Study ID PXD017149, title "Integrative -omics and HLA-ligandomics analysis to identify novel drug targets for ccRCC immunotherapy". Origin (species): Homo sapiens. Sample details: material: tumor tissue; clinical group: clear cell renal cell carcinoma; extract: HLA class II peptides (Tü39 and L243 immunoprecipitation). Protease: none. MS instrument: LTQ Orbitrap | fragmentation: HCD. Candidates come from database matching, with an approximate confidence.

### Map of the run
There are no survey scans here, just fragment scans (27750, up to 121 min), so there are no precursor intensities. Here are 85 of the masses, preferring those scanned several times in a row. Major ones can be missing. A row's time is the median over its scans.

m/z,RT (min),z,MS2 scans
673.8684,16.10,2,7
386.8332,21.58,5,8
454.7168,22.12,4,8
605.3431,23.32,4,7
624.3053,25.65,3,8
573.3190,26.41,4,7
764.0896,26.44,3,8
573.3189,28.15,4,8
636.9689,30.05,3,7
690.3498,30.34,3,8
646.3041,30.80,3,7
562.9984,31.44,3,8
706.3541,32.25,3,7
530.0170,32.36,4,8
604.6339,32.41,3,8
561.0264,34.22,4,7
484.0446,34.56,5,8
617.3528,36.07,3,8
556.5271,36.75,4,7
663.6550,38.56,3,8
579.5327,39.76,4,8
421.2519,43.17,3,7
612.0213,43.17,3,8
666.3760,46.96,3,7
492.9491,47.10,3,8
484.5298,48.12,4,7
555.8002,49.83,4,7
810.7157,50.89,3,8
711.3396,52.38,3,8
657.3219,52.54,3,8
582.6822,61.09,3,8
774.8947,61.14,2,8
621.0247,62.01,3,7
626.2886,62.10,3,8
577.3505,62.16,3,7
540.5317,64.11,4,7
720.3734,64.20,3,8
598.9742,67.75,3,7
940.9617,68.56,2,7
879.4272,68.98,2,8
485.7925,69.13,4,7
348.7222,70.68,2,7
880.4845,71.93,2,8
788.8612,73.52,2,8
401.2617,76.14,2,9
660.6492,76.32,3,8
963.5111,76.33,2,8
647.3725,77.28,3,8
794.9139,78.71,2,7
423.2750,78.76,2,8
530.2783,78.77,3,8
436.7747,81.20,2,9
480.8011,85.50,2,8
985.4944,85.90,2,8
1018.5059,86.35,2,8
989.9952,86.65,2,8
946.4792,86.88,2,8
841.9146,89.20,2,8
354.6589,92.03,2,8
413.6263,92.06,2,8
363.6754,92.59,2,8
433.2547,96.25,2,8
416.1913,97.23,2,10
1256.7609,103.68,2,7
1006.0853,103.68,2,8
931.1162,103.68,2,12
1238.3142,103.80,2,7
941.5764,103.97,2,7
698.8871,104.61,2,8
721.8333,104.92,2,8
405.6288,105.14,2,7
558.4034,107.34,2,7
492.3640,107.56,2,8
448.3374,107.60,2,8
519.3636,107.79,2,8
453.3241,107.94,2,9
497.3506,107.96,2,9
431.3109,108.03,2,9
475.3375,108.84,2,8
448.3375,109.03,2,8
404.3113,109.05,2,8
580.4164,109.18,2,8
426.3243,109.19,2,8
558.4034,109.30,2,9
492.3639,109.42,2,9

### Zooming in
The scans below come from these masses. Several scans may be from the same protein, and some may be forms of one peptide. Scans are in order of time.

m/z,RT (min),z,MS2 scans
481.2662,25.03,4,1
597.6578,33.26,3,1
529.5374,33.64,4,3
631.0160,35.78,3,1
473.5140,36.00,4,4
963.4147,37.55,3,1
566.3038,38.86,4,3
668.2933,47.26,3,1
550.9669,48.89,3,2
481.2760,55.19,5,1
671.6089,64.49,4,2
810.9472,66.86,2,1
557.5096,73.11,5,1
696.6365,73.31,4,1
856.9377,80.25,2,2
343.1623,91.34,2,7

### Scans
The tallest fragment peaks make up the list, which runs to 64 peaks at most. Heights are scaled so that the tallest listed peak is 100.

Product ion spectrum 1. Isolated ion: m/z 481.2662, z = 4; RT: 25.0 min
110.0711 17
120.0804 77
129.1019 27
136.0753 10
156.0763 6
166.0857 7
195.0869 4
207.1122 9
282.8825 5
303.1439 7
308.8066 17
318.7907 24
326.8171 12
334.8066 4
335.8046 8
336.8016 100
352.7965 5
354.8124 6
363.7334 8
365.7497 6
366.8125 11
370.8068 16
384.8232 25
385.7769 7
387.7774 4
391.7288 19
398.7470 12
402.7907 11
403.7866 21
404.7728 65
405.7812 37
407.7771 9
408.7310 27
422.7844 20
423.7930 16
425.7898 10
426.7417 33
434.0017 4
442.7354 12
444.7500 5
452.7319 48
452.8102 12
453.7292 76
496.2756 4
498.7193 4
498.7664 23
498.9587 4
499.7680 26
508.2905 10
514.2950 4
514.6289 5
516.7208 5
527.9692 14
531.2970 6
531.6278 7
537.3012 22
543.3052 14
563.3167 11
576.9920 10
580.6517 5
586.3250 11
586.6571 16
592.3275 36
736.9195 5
Peak assignments: 110.0711 imm H | 120.0804 imm F | 166.0857 y1 | 207.1122 a2 | 303.1439 y2 | 426.7417 y7²⁺ | 563.3167 y13³⁺ | 586.3250 b14³⁺ | 586.6571 b14³⁺ M+1 | 592.3275 y14³⁺
Candidate: FSHSRWLRKVKHGHF (90%)

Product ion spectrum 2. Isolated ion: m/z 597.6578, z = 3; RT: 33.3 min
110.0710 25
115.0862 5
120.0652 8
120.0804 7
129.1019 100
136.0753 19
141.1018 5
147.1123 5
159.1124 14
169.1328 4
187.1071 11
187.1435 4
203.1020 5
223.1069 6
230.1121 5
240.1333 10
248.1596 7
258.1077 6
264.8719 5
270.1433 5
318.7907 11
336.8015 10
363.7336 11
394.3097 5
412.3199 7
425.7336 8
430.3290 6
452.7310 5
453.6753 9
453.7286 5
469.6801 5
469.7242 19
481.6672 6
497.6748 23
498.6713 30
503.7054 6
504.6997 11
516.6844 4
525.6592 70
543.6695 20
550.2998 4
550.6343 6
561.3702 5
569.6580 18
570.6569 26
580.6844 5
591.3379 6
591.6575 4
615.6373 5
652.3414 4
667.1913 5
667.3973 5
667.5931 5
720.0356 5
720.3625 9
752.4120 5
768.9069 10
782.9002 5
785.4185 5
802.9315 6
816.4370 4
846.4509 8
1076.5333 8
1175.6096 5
Peak assignments: 110.0710 imm H | 120.0652 y1 | 136.0753 imm Y | 159.1124 a2 | 187.1071 b2 | 248.1596 y2 | 270.1433 b3-H2O | 591.3379 y5 | 591.6575 precursor-H2O³⁺ | 652.3414 y11²⁺ | 752.4120 y13²⁺ | 785.4185 y7 | 802.9315 y14²⁺ | 846.4509 y15²⁺ | 1076.5333 y9 | 1175.6096 y10
Candidate: VSTSLKVYQGHTLEKT (99%)

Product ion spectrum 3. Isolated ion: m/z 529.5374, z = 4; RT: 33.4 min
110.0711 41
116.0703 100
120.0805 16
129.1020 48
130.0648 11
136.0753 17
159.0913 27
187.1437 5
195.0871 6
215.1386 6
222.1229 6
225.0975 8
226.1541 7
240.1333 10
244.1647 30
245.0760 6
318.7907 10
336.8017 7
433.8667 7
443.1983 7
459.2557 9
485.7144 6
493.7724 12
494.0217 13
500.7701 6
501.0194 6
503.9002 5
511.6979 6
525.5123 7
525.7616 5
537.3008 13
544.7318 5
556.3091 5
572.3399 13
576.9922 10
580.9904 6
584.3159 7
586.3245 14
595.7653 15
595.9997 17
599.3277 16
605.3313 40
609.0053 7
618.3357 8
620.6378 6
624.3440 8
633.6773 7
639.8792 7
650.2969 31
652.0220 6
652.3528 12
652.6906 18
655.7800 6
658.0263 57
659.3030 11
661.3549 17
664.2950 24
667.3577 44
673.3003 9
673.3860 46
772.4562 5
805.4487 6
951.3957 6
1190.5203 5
Peak assignments: 110.0711 imm H | 116.0703 y1 | 120.0805 imm F | 159.0913 imm W | 225.0975 b2 | 537.3008 b13³⁺ | 586.3245 b14³⁺ | 605.3313 b15³⁺ | 639.8792 b10²⁺ | 667.3577 b16³⁺ | 805.4487 b13²⁺
Candidate: SHSRWLRKVKHGHFGWP (90%)
Looks chimeric with: EKDEYACRVNHVTLSQPK, charge 4, m/z 530.02; its peaks: 244.1647 y2 | 459.2557 y4 | 572.3399 y5 | 673.3860 y6 | 772.4562 y7

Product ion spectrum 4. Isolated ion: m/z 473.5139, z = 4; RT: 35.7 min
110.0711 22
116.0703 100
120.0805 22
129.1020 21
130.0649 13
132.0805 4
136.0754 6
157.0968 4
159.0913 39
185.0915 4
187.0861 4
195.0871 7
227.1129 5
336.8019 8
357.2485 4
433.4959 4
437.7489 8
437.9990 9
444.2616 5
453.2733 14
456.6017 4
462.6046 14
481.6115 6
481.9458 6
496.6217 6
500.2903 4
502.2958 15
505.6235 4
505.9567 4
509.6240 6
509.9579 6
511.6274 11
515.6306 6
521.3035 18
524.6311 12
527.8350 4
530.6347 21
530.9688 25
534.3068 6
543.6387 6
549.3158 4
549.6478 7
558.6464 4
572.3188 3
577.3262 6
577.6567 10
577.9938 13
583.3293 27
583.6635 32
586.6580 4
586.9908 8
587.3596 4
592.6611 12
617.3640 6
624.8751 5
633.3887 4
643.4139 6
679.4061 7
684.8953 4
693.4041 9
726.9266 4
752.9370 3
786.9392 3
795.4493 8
Compared with scan 3, the neutral mass is about 224.09 Da lighter. Recurring here: scan 3's y1. Moved by the same mass, divided by the ion's charge: that scan's b10²⁺ to 527.8350 (b8²⁺ here), b13²⁺ to 693.4041 (b11²⁺ here), b13³⁺ to 462.6046 (b11³⁺ here), b14³⁺ to 511.6274 (b12³⁺ here), b15³⁺ to 530.6347 (b13³⁺ here).
Peak assignments: 110.0711 imm H | 116.0703 y1 | 120.0805 imm F | 159.0913 imm W | 195.0871 internal HG | 227.1129 b2-NH3 | 462.6046 b11³⁺ | 511.6274 b12³⁺ | 527.8350 b8²⁺ | 530.6347 b13³⁺ | 530.9688 b13³⁺ M+1 | 587.3596 b9-H2O²⁺ | 592.6611 b14³⁺ | 624.8751 b10²⁺ | 684.8953 b11-NH3²⁺ | 693.4041 b11²⁺ | 786.9392 b13-NH3²⁺ | 795.4493 b13²⁺
Candidate: SRWLRKVKHGHFGWP (90%)

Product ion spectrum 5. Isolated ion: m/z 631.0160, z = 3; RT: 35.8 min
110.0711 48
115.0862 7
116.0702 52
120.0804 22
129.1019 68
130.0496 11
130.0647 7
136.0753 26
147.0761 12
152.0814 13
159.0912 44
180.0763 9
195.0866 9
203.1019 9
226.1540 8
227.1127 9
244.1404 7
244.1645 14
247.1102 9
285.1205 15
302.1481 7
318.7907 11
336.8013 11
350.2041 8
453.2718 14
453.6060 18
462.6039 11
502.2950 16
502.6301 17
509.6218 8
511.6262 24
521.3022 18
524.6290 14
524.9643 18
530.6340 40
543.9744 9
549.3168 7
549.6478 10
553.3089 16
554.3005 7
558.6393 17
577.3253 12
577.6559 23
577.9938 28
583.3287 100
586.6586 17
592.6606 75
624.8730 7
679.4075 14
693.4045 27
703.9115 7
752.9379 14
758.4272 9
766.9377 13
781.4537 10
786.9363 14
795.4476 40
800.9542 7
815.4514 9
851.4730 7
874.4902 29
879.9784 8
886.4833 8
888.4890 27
Same neutral mass as scan 4, in a different charge state and at about the same time. Shared peaks include scan 4's b10²⁺, b11²⁺, b13²⁺ and y1.
Peak assignments: 110.0711 imm H | 116.0702 y1 | 120.0804 imm F | 159.0912 imm W | 227.1127 b2-NH3 | 244.1404 b2 | 302.1481 y2 | 350.2041 b5²⁺ | 624.8730 b10²⁺ | 693.4045 b11²⁺ | 758.4272 b12-NH3²⁺ | 766.9377 b12²⁺ | 786.9363 b13-NH3²⁺ | 795.4476 b13²⁺ | 879.9784 b14-NH3²⁺ | 888.4890 b14²⁺
Candidate: SRWLRKVKHGHFGWP (99%)

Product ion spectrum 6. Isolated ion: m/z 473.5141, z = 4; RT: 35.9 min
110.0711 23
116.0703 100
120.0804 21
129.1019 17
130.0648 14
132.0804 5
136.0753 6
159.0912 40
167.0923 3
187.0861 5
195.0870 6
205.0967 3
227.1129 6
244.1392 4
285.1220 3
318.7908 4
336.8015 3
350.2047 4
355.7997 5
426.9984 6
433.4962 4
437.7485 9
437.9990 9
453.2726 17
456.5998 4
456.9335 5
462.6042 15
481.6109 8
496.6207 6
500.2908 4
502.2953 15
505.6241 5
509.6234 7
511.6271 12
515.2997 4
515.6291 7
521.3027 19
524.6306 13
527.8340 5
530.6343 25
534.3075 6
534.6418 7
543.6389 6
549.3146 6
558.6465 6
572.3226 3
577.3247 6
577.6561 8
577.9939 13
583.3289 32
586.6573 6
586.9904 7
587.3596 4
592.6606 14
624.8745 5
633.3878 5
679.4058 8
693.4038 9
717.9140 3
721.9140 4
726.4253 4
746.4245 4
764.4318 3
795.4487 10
The same precursor as scan 4 and at about the same time. Recurring here: scan 4's b10²⁺, b11²⁺, b11³⁺, b12³⁺, b13²⁺, b13³⁺, b14³⁺ and y1.
Peak assignments: 110.0711 imm H | 116.0703 y1 | 120.0804 imm F | 159.0912 imm W | 167.0923 internal HG-CO | 195.0870 internal HG | 205.0967 internal FG | 227.1129 b2-NH3 | 244.1392 b2 | 350.2047 b5²⁺ | 462.6042 b11³⁺ | 511.6271 b12³⁺ | 527.8340 b8²⁺ | 530.6343 b13³⁺ | 587.3596 b9-H2O²⁺ | 592.6606 b14³⁺ | 624.8745 b10²⁺ | 693.4038 b11²⁺ | 795.4487 b13²⁺
Candidate: SRWLRKVKHGHFGWP (99%)

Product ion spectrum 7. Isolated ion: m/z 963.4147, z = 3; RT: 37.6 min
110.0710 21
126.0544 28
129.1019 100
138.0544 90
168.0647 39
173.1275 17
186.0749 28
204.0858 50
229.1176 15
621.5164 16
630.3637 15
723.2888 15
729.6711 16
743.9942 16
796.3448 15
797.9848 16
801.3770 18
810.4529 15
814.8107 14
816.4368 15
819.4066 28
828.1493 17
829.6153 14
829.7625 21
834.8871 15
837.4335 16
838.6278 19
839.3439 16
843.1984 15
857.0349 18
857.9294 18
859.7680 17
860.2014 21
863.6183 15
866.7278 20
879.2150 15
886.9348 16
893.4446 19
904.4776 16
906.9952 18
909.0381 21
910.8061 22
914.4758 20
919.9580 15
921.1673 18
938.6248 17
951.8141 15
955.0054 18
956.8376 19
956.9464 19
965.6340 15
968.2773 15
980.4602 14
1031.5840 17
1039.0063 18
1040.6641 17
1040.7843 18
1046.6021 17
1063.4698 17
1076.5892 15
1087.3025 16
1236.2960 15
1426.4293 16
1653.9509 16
Peak assignments: no assignments
Candidate: unidentified

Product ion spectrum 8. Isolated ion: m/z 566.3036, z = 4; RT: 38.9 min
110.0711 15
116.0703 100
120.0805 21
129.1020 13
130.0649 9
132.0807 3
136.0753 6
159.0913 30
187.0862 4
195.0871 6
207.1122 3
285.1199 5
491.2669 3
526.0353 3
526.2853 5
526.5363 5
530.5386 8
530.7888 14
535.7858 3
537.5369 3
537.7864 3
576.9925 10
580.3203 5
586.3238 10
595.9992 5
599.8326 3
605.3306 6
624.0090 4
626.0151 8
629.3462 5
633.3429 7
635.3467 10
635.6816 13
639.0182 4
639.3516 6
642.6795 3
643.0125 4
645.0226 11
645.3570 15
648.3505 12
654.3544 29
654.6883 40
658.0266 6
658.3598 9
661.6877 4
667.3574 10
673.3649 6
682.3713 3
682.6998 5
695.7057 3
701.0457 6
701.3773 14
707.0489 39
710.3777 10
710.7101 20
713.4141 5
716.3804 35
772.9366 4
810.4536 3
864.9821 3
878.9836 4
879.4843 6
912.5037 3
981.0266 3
Against scan 3, the neutral mass is about 147.06 Da heavier. The peaks in common include scan 3's y1. Moved by the same mass, divided by the ion's charge: scan 3's b10²⁺ to 713.4141 (b11²⁺ here), b13²⁺ to 878.9836 (b14²⁺ here), b13³⁺ to 586.3238 (b14³⁺ here), b14³⁺ to 635.3467 (b15³⁺ here), b15³⁺ to 654.3544 (b16³⁺ here).
Peak assignments: 110.0711 imm H | 116.0703 y1 | 120.0805 imm F | 159.0913 imm W | 195.0871 internal HG | 207.1122 a2 | 535.7858 b8²⁺ | 586.3238 b14³⁺ | 599.8326 b9²⁺ | 635.3467 b15³⁺ | 635.6816 b15³⁺ M+1 | 654.3544 b16³⁺ | 654.6883 b16³⁺ M+1 | 713.4141 b11²⁺ | 716.3804 b17³⁺ | 772.9366 b12-H2O²⁺ | 810.4536 b13²⁺ | 878.9836 b14²⁺ | 879.4843 b14²⁺ M+1 | 981.0266 b16²⁺
Candidate: FSHSRWLRKVKHGHFGWP (90%)

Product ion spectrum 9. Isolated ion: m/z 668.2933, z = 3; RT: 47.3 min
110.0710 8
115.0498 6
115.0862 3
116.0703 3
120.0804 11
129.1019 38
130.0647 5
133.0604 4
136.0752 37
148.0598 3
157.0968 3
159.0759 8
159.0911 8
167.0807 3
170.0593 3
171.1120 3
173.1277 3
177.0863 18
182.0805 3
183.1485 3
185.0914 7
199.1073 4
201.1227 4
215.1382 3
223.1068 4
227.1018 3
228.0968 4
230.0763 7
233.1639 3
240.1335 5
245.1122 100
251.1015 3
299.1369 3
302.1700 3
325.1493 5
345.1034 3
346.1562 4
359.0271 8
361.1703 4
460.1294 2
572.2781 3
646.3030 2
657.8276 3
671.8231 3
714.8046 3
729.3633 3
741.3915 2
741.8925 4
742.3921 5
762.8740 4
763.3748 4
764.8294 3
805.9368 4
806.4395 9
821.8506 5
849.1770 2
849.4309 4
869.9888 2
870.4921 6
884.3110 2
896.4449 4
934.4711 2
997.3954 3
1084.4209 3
Peak assignments: 110.0710 imm H | 115.0498 b2 | 159.0759 y2-H2O | 159.0911 imm W | 177.0863 y2 | 230.0763 b3 | 345.1034 b4 | 361.1703 y4 | 460.1294 b5 | 714.8046 b13²⁺ | 821.8506 b15²⁺ | 884.3110 b8 | 997.3954 b9 | 1084.4209 b10
Candidate: GGDDDWTHLSSKEVDPSTG (99%)

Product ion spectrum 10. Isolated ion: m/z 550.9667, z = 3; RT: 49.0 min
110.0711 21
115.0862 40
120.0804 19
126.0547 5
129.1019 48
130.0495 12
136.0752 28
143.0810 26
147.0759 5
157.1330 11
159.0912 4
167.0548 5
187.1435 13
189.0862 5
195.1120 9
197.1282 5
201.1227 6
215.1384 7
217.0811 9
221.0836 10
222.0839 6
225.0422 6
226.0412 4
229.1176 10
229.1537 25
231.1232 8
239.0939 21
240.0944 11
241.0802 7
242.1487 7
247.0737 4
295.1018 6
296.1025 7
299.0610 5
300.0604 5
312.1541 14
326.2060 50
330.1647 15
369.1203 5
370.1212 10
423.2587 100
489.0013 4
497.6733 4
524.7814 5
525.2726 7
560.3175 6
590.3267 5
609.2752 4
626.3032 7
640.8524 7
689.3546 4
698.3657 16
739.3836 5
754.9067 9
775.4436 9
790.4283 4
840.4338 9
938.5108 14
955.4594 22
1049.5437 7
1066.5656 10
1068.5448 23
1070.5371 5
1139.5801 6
Peak assignments: 110.0711 imm H | 115.0862 a2 | 136.0752 imm Y | 143.0810 b2 | 187.1435 internal TI-CO | 189.0862 internal DT-CO | 195.1120 internal PP | 197.1282 internal TI-H2O | 201.1227 internal LD-CO | 215.1384 internal TI | 217.0811 internal DT | 229.1176 internal LD | 229.1537 y2 | 242.1487 internal IQ | 312.1541 internal LDT-H2O | 326.2060 y3 | 330.1647 internal LDT | 423.2587 y4 | 524.7814 y9-H2O²⁺ | 525.2726 y9-NH3²⁺ | 560.3175 y5 | 590.3267 y10²⁺ | 640.8524 y11²⁺ | 689.3546 y12-H2O²⁺ | 698.3657 y12²⁺ | 754.9067 y13²⁺ | 775.4436 y7 | 790.4283 y14²⁺ | 938.5108 y8 | 1049.5437 y9-NH3 | 1066.5656 y9
Candidate: AALDTIQYSKHPPPL (99%)

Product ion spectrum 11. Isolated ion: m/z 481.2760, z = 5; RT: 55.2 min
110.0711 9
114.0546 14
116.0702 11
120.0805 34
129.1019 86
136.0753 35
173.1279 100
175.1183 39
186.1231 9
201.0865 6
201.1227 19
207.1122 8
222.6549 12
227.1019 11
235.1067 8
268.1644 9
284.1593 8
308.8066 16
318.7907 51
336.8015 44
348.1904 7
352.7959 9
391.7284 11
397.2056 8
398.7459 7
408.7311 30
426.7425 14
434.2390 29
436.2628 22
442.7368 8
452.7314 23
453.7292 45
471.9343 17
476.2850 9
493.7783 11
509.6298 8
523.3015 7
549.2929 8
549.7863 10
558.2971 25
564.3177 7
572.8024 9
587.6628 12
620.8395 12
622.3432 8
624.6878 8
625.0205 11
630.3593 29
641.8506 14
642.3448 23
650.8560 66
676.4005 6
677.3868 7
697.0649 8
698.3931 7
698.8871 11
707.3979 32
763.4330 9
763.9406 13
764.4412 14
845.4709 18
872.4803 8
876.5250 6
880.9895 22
Peak assignments: 114.0546 b1 | 136.0753 imm Y | 173.1279 internal SL-CO | 175.1183 y1 | 186.1231 internal GK | 201.0865 b2 | 201.1227 internal SL | 207.1122 internal AY-CO | 222.6549 y3²⁺ | 235.1067 internal AY | 348.1904 internal AYL | 397.2056 b4-H2O | 434.2390 y11³⁺ | 436.2628 y7²⁺ | 471.9343 y12³⁺ | 476.2850 internal KAYL | 493.7783 y8²⁺ | 509.6298 y13³⁺ | 549.2929 y9-H2O²⁺ | 549.7863 y9-NH3²⁺ | 558.2971 y9²⁺ | 587.6628 y15³⁺ | 622.3432 y10²⁺ | 630.3593 y16³⁺ | 641.8506 y11-H2O²⁺ | 642.3448 y11-NH3²⁺ | 650.8560 y11²⁺ | 697.0649 y18³⁺ | 698.3931 y12-H2O²⁺ | 698.8871 y12-NH3²⁺ | 707.3979 y12²⁺ | 763.9406 y13²⁺ | 764.4412 y13²⁺ M+1 | 845.4709 y14²⁺ | 872.4803 y15-NH3²⁺ | 880.9895 y15²⁺
Candidate: [Acetyl]-ASLTVKAYLLGKEDAAREIRR (99%)

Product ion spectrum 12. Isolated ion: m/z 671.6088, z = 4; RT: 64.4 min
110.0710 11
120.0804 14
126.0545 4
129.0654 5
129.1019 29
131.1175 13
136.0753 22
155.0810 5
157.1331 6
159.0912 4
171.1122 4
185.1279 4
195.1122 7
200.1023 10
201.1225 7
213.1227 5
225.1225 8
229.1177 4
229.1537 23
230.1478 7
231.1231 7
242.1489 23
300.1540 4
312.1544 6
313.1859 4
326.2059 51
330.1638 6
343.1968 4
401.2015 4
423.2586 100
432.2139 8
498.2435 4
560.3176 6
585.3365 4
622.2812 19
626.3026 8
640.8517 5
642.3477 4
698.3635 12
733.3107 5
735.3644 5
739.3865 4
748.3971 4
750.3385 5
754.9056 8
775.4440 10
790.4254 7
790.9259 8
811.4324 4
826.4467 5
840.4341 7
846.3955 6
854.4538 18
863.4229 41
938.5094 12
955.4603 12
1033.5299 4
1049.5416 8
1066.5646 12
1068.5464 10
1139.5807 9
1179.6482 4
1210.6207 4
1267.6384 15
Compared with scan 10, this peptide measures about 1032.53 Da heavier. Shared peaks include scan 10's y5, y7, y8, y9, y11²⁺, y12²⁺, y13²⁺ and y14²⁺.
Peak assignments: 110.0710 imm H | 129.0654 internal GA | 136.0753 imm Y | 157.1331 internal AL-CO | 171.1122 internal IG | 185.1279 internal AL | 195.1122 internal PP | 200.1023 internal GAA | 201.1225 internal DI-CO | 225.1225 b2-NH3 | 229.1177 internal DI | 229.1537 y2 | 230.1478 internal TK | 242.1489 b2 | 300.1540 internal ALD | 312.1544 internal LDT-H2O | 313.1859 internal IGAA | 326.2059 y3 | 330.1638 internal LDT | 343.1968 b3 | 401.2015 internal ALDT | 423.2586 y4 | 432.2139 b7²⁺ | 560.3176 y5 | 585.3365 b5 | 640.8517 y11²⁺ | 698.3635 y12²⁺ | 748.3971 b6 | 754.9056 y13²⁺ | 775.4440 y7 | 790.4254 y14²⁺ | 790.9259 y14²⁺ M+1 | 846.3955 b7-NH3 | 854.4538 y16²⁺ | 863.4229 b7 | 938.5094 y8 | 1033.5299 b9 | 1049.5416 y9-NH3 | 1066.5646 y9 | 1179.6482 y10
Candidate: LQTKNYDIGAALDTIQYSKHPPPL (99%)

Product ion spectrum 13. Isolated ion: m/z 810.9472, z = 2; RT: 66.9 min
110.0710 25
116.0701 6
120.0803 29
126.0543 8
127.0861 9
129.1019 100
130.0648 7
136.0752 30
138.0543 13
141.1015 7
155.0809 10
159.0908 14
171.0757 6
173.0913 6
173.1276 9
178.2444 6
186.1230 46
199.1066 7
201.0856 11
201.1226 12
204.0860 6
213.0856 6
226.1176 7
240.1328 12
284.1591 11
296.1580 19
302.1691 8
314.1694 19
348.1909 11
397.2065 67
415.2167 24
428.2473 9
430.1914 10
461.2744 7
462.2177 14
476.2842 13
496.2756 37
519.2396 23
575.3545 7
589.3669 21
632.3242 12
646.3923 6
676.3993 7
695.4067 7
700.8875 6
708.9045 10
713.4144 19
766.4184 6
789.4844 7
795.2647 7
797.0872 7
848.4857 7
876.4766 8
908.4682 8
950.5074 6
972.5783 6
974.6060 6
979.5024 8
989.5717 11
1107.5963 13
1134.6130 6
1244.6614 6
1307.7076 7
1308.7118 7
Peak assignments: 136.0752 imm Y | 173.0913 a2 | 173.1276 internal SL-CO | 186.1230 internal GK | 201.0856 b2 | 201.1226 internal SL | 284.1591 internal SLT-H2O | 296.1580 b3-H2O | 302.1691 internal SLT | 314.1694 b3 | 348.1909 internal AYL | 397.2065 b4-H2O | 415.2167 b4 | 428.2473 internal LGKE | 430.1914 internal GKED | 461.2744 internal AYLL | 462.2177 y4 | 476.2842 internal KAYL | 496.2756 b5-H2O | 519.2396 y5 | 632.3242 y6 | 695.4067 b7-H2O | 708.9045 b13²⁺ | 713.4144 b7 | 766.4184 b14²⁺ | 848.4857 a8 | 876.4766 b8 | 908.4682 y8 | 979.5024 y9 | 989.5717 b9 | 1107.5963 y10 | 1307.7076 y12 | 1308.7118 y12 M+1
Candidate: [Acetyl]-ASLTVKAYLLGKEDA (99%)

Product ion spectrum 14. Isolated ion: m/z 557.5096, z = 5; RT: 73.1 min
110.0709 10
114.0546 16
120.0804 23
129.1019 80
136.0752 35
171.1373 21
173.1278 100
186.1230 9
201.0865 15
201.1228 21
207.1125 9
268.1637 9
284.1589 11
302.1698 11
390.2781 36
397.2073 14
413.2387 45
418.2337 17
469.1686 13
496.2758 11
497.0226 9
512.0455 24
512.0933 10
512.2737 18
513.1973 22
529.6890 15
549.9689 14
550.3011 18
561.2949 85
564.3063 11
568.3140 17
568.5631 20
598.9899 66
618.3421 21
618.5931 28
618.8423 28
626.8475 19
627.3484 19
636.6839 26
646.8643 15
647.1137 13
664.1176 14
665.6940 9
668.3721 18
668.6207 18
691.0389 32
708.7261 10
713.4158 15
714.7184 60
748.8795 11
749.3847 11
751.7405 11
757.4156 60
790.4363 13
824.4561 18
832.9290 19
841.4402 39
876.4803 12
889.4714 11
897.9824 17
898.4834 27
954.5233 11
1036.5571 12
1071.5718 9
Relative to scan 11, the neutral mass is about 381.17 Da heavier. Recurring here: scan 11's b1 and b2. Moved by the same mass, divided by the ion's charge: that scan's y3²⁺ to 413.2387 (y6²⁺ here), y7²⁺ to 626.8475 (y10²⁺ here), y9²⁺ to 748.8795 (y12²⁺ here), y11²⁺ to 841.4402 (y14²⁺ here), y11³⁺ to 561.2949 (y14³⁺ here).
Peak assignments: 114.0546 b1 | 120.0804 imm F | 136.0752 imm Y | 173.1278 internal SL-CO | 186.1230 internal GK | 201.0865 b2 | 201.1228 internal SL | 284.1589 internal SLT-H2O | 302.1698 internal SLT | 397.2073 b4-H2O | 413.2387 y6²⁺ | 418.2337 y10³⁺ | 496.2758 b5-H2O | 561.2949 y14³⁺ | 598.9899 y15³⁺ | 626.8475 y10²⁺ | 627.3484 y10²⁺ M+1 | 636.6839 y16³⁺ | 691.0389 y17³⁺ | 713.4158 b7 | 714.7184 y18³⁺ | 748.8795 y12²⁺ | 749.3847 y12²⁺ M+1 | 757.4156 y19³⁺ | 790.4363 y20³⁺ | 832.9290 y14-NH3²⁺ | 841.4402 y14²⁺ | 876.4803 b8 | 889.4714 y15-NH3²⁺ | 897.9824 y15²⁺ | 898.4834 y15²⁺ M+1 | 1071.5718 y18²⁺
Candidate: [Acetyl]-ASLTVKAYLLGKEDAAREIRRFSF (99%)

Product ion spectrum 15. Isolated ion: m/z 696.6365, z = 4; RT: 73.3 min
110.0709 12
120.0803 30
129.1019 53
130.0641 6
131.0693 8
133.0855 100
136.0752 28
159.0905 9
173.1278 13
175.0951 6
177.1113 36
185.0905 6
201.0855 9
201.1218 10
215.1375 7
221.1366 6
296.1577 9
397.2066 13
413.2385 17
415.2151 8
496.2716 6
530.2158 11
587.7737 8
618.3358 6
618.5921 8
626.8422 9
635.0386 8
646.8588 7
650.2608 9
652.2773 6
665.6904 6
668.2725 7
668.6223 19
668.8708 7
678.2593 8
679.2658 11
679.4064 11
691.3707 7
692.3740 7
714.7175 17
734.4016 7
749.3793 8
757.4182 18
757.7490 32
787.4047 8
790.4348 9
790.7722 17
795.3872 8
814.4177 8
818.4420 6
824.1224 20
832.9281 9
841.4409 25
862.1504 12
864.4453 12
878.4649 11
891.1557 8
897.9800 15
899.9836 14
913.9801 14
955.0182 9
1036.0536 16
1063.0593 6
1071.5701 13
Same neutral mass as scan 14, at another charge and at about the same time. Recurring here: that scan's y6²⁺, y10²⁺, y14²⁺, y15²⁺, y18²⁺, y18³⁺, y19³⁺ and y20³⁺.
Peak assignments: 120.0803 imm F | 136.0752 imm Y | 201.0855 b2 | 296.1577 b3-H2O | 397.2066 b4-H2O | 413.2385 y6²⁺ | 415.2151 b4 | 496.2716 b5-H2O | 618.3358 y10-NH3²⁺ | 626.8422 y10²⁺ | 691.3707 b19³⁺ | 692.3740 precursor-NH3⁴⁺ | 714.7175 y18³⁺ | 757.4182 y19³⁺ | 757.7490 y19³⁺ M+1 | 790.4348 y20³⁺ | 790.7722 y20³⁺ M+1 | 824.1224 y21³⁺ | 832.9281 y14-NH3²⁺ | 841.4409 y14²⁺ | 897.9800 y15²⁺ | 1036.0536 y17²⁺ | 1063.0593 y18-NH3²⁺ | 1071.5701 y18²⁺
Candidate: [Acetyl]-ASLTVKAYLLGKEDAAREIRRFSF (90%)

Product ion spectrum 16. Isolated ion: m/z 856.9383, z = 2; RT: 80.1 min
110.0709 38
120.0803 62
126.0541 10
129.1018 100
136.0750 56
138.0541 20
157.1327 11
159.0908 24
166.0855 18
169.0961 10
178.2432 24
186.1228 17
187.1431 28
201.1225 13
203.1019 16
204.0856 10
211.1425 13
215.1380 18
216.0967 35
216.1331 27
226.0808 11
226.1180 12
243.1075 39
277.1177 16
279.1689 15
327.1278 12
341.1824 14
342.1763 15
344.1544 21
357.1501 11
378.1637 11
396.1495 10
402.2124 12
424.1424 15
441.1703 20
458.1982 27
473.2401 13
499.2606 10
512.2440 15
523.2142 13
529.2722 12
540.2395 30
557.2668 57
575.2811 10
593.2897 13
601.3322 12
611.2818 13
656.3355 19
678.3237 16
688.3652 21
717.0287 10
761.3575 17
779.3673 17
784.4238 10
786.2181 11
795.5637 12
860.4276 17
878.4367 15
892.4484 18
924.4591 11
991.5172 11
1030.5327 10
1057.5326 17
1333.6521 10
Peak assignments: 120.0803 imm F | 159.0908 imm W | 166.0855 y1 | 216.0967 b2 | 279.1689 y2 | 327.1278 b3-NH3 | 342.1763 internal QNV | 344.1544 b3 | 357.1501 internal NQN | 378.1637 internal FET | 402.2124 internal WSK | 441.1703 b4-NH3 | 458.1982 b4 | 499.2606 internal NVVW | 529.2722 b9²⁺ | 540.2395 b5-NH3 | 557.2668 b5 | 656.3355 b6 | 784.4238 y6 | 1057.5326 b9 | 1333.6521 b11
Candidate: TNQNVVWSKFETIF (99%)

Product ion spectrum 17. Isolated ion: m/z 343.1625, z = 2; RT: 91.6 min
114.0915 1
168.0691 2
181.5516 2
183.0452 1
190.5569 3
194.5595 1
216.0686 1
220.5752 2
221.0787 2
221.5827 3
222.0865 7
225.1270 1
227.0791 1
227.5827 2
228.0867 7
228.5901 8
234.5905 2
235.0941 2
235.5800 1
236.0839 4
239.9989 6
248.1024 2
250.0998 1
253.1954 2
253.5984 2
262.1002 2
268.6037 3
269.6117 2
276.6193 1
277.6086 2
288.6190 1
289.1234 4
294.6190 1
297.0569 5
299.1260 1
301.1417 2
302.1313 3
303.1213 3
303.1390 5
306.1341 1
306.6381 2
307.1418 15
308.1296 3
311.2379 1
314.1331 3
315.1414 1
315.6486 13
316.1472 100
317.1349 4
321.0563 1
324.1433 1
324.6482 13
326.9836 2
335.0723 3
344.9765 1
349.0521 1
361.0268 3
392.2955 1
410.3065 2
Peak assignments: no assignments
Candidate: no peptide assigned

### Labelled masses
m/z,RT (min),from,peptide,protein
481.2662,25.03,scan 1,FSHSRWLRKVKHGHF,SQSTM1
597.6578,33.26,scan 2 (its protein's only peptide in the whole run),VSTSLKVYQGHTLEKT,MGAT4A (rests on one peptide)
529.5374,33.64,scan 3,SHSRWLRKVKHGHFGWP,SQSTM1
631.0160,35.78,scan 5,SRWLRKVKHGHFGWP,SQSTM1
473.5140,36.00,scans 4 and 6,SRWLRKVKHGHFGWP,SQSTM1
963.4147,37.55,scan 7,unknown,-
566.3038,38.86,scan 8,FSHSRWLRKVKHGHFGWP,SQSTM1
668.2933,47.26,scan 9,GGDDDWTHLSSKEVDPSTG,SQSTM1
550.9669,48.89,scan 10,AALDTIQYSKHPPPL,SQSTM1
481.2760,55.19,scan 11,[Acetyl]-ASLTVKAYLLGKEDAAREIRR,SQSTM1
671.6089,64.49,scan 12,LQTKNYDIGAALDTIQYSKHPPPL,SQSTM1
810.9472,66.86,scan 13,[Acetyl]-ASLTVKAYLLGKEDA,SQSTM1
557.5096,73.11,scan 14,[Acetyl]-ASLTVKAYLLGKEDAAREIRRFSF,SQSTM1
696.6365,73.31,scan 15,[Acetyl]-ASLTVKAYLLGKEDAAREIRRFSF,SQSTM1
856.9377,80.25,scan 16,TNQNVVWSKFETIF,ADA2
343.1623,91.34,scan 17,unknown,-

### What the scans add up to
- Scans 1, 3, 4, 5, 6, 8, 9, 10, 11, 12, 13, 14 and 15: 10 peptides of Sequestosome-1 (SQSTM1, Q13501). These scans cover residues 2-25, 179-196, 333-351 and 417-440 of its 440 residues.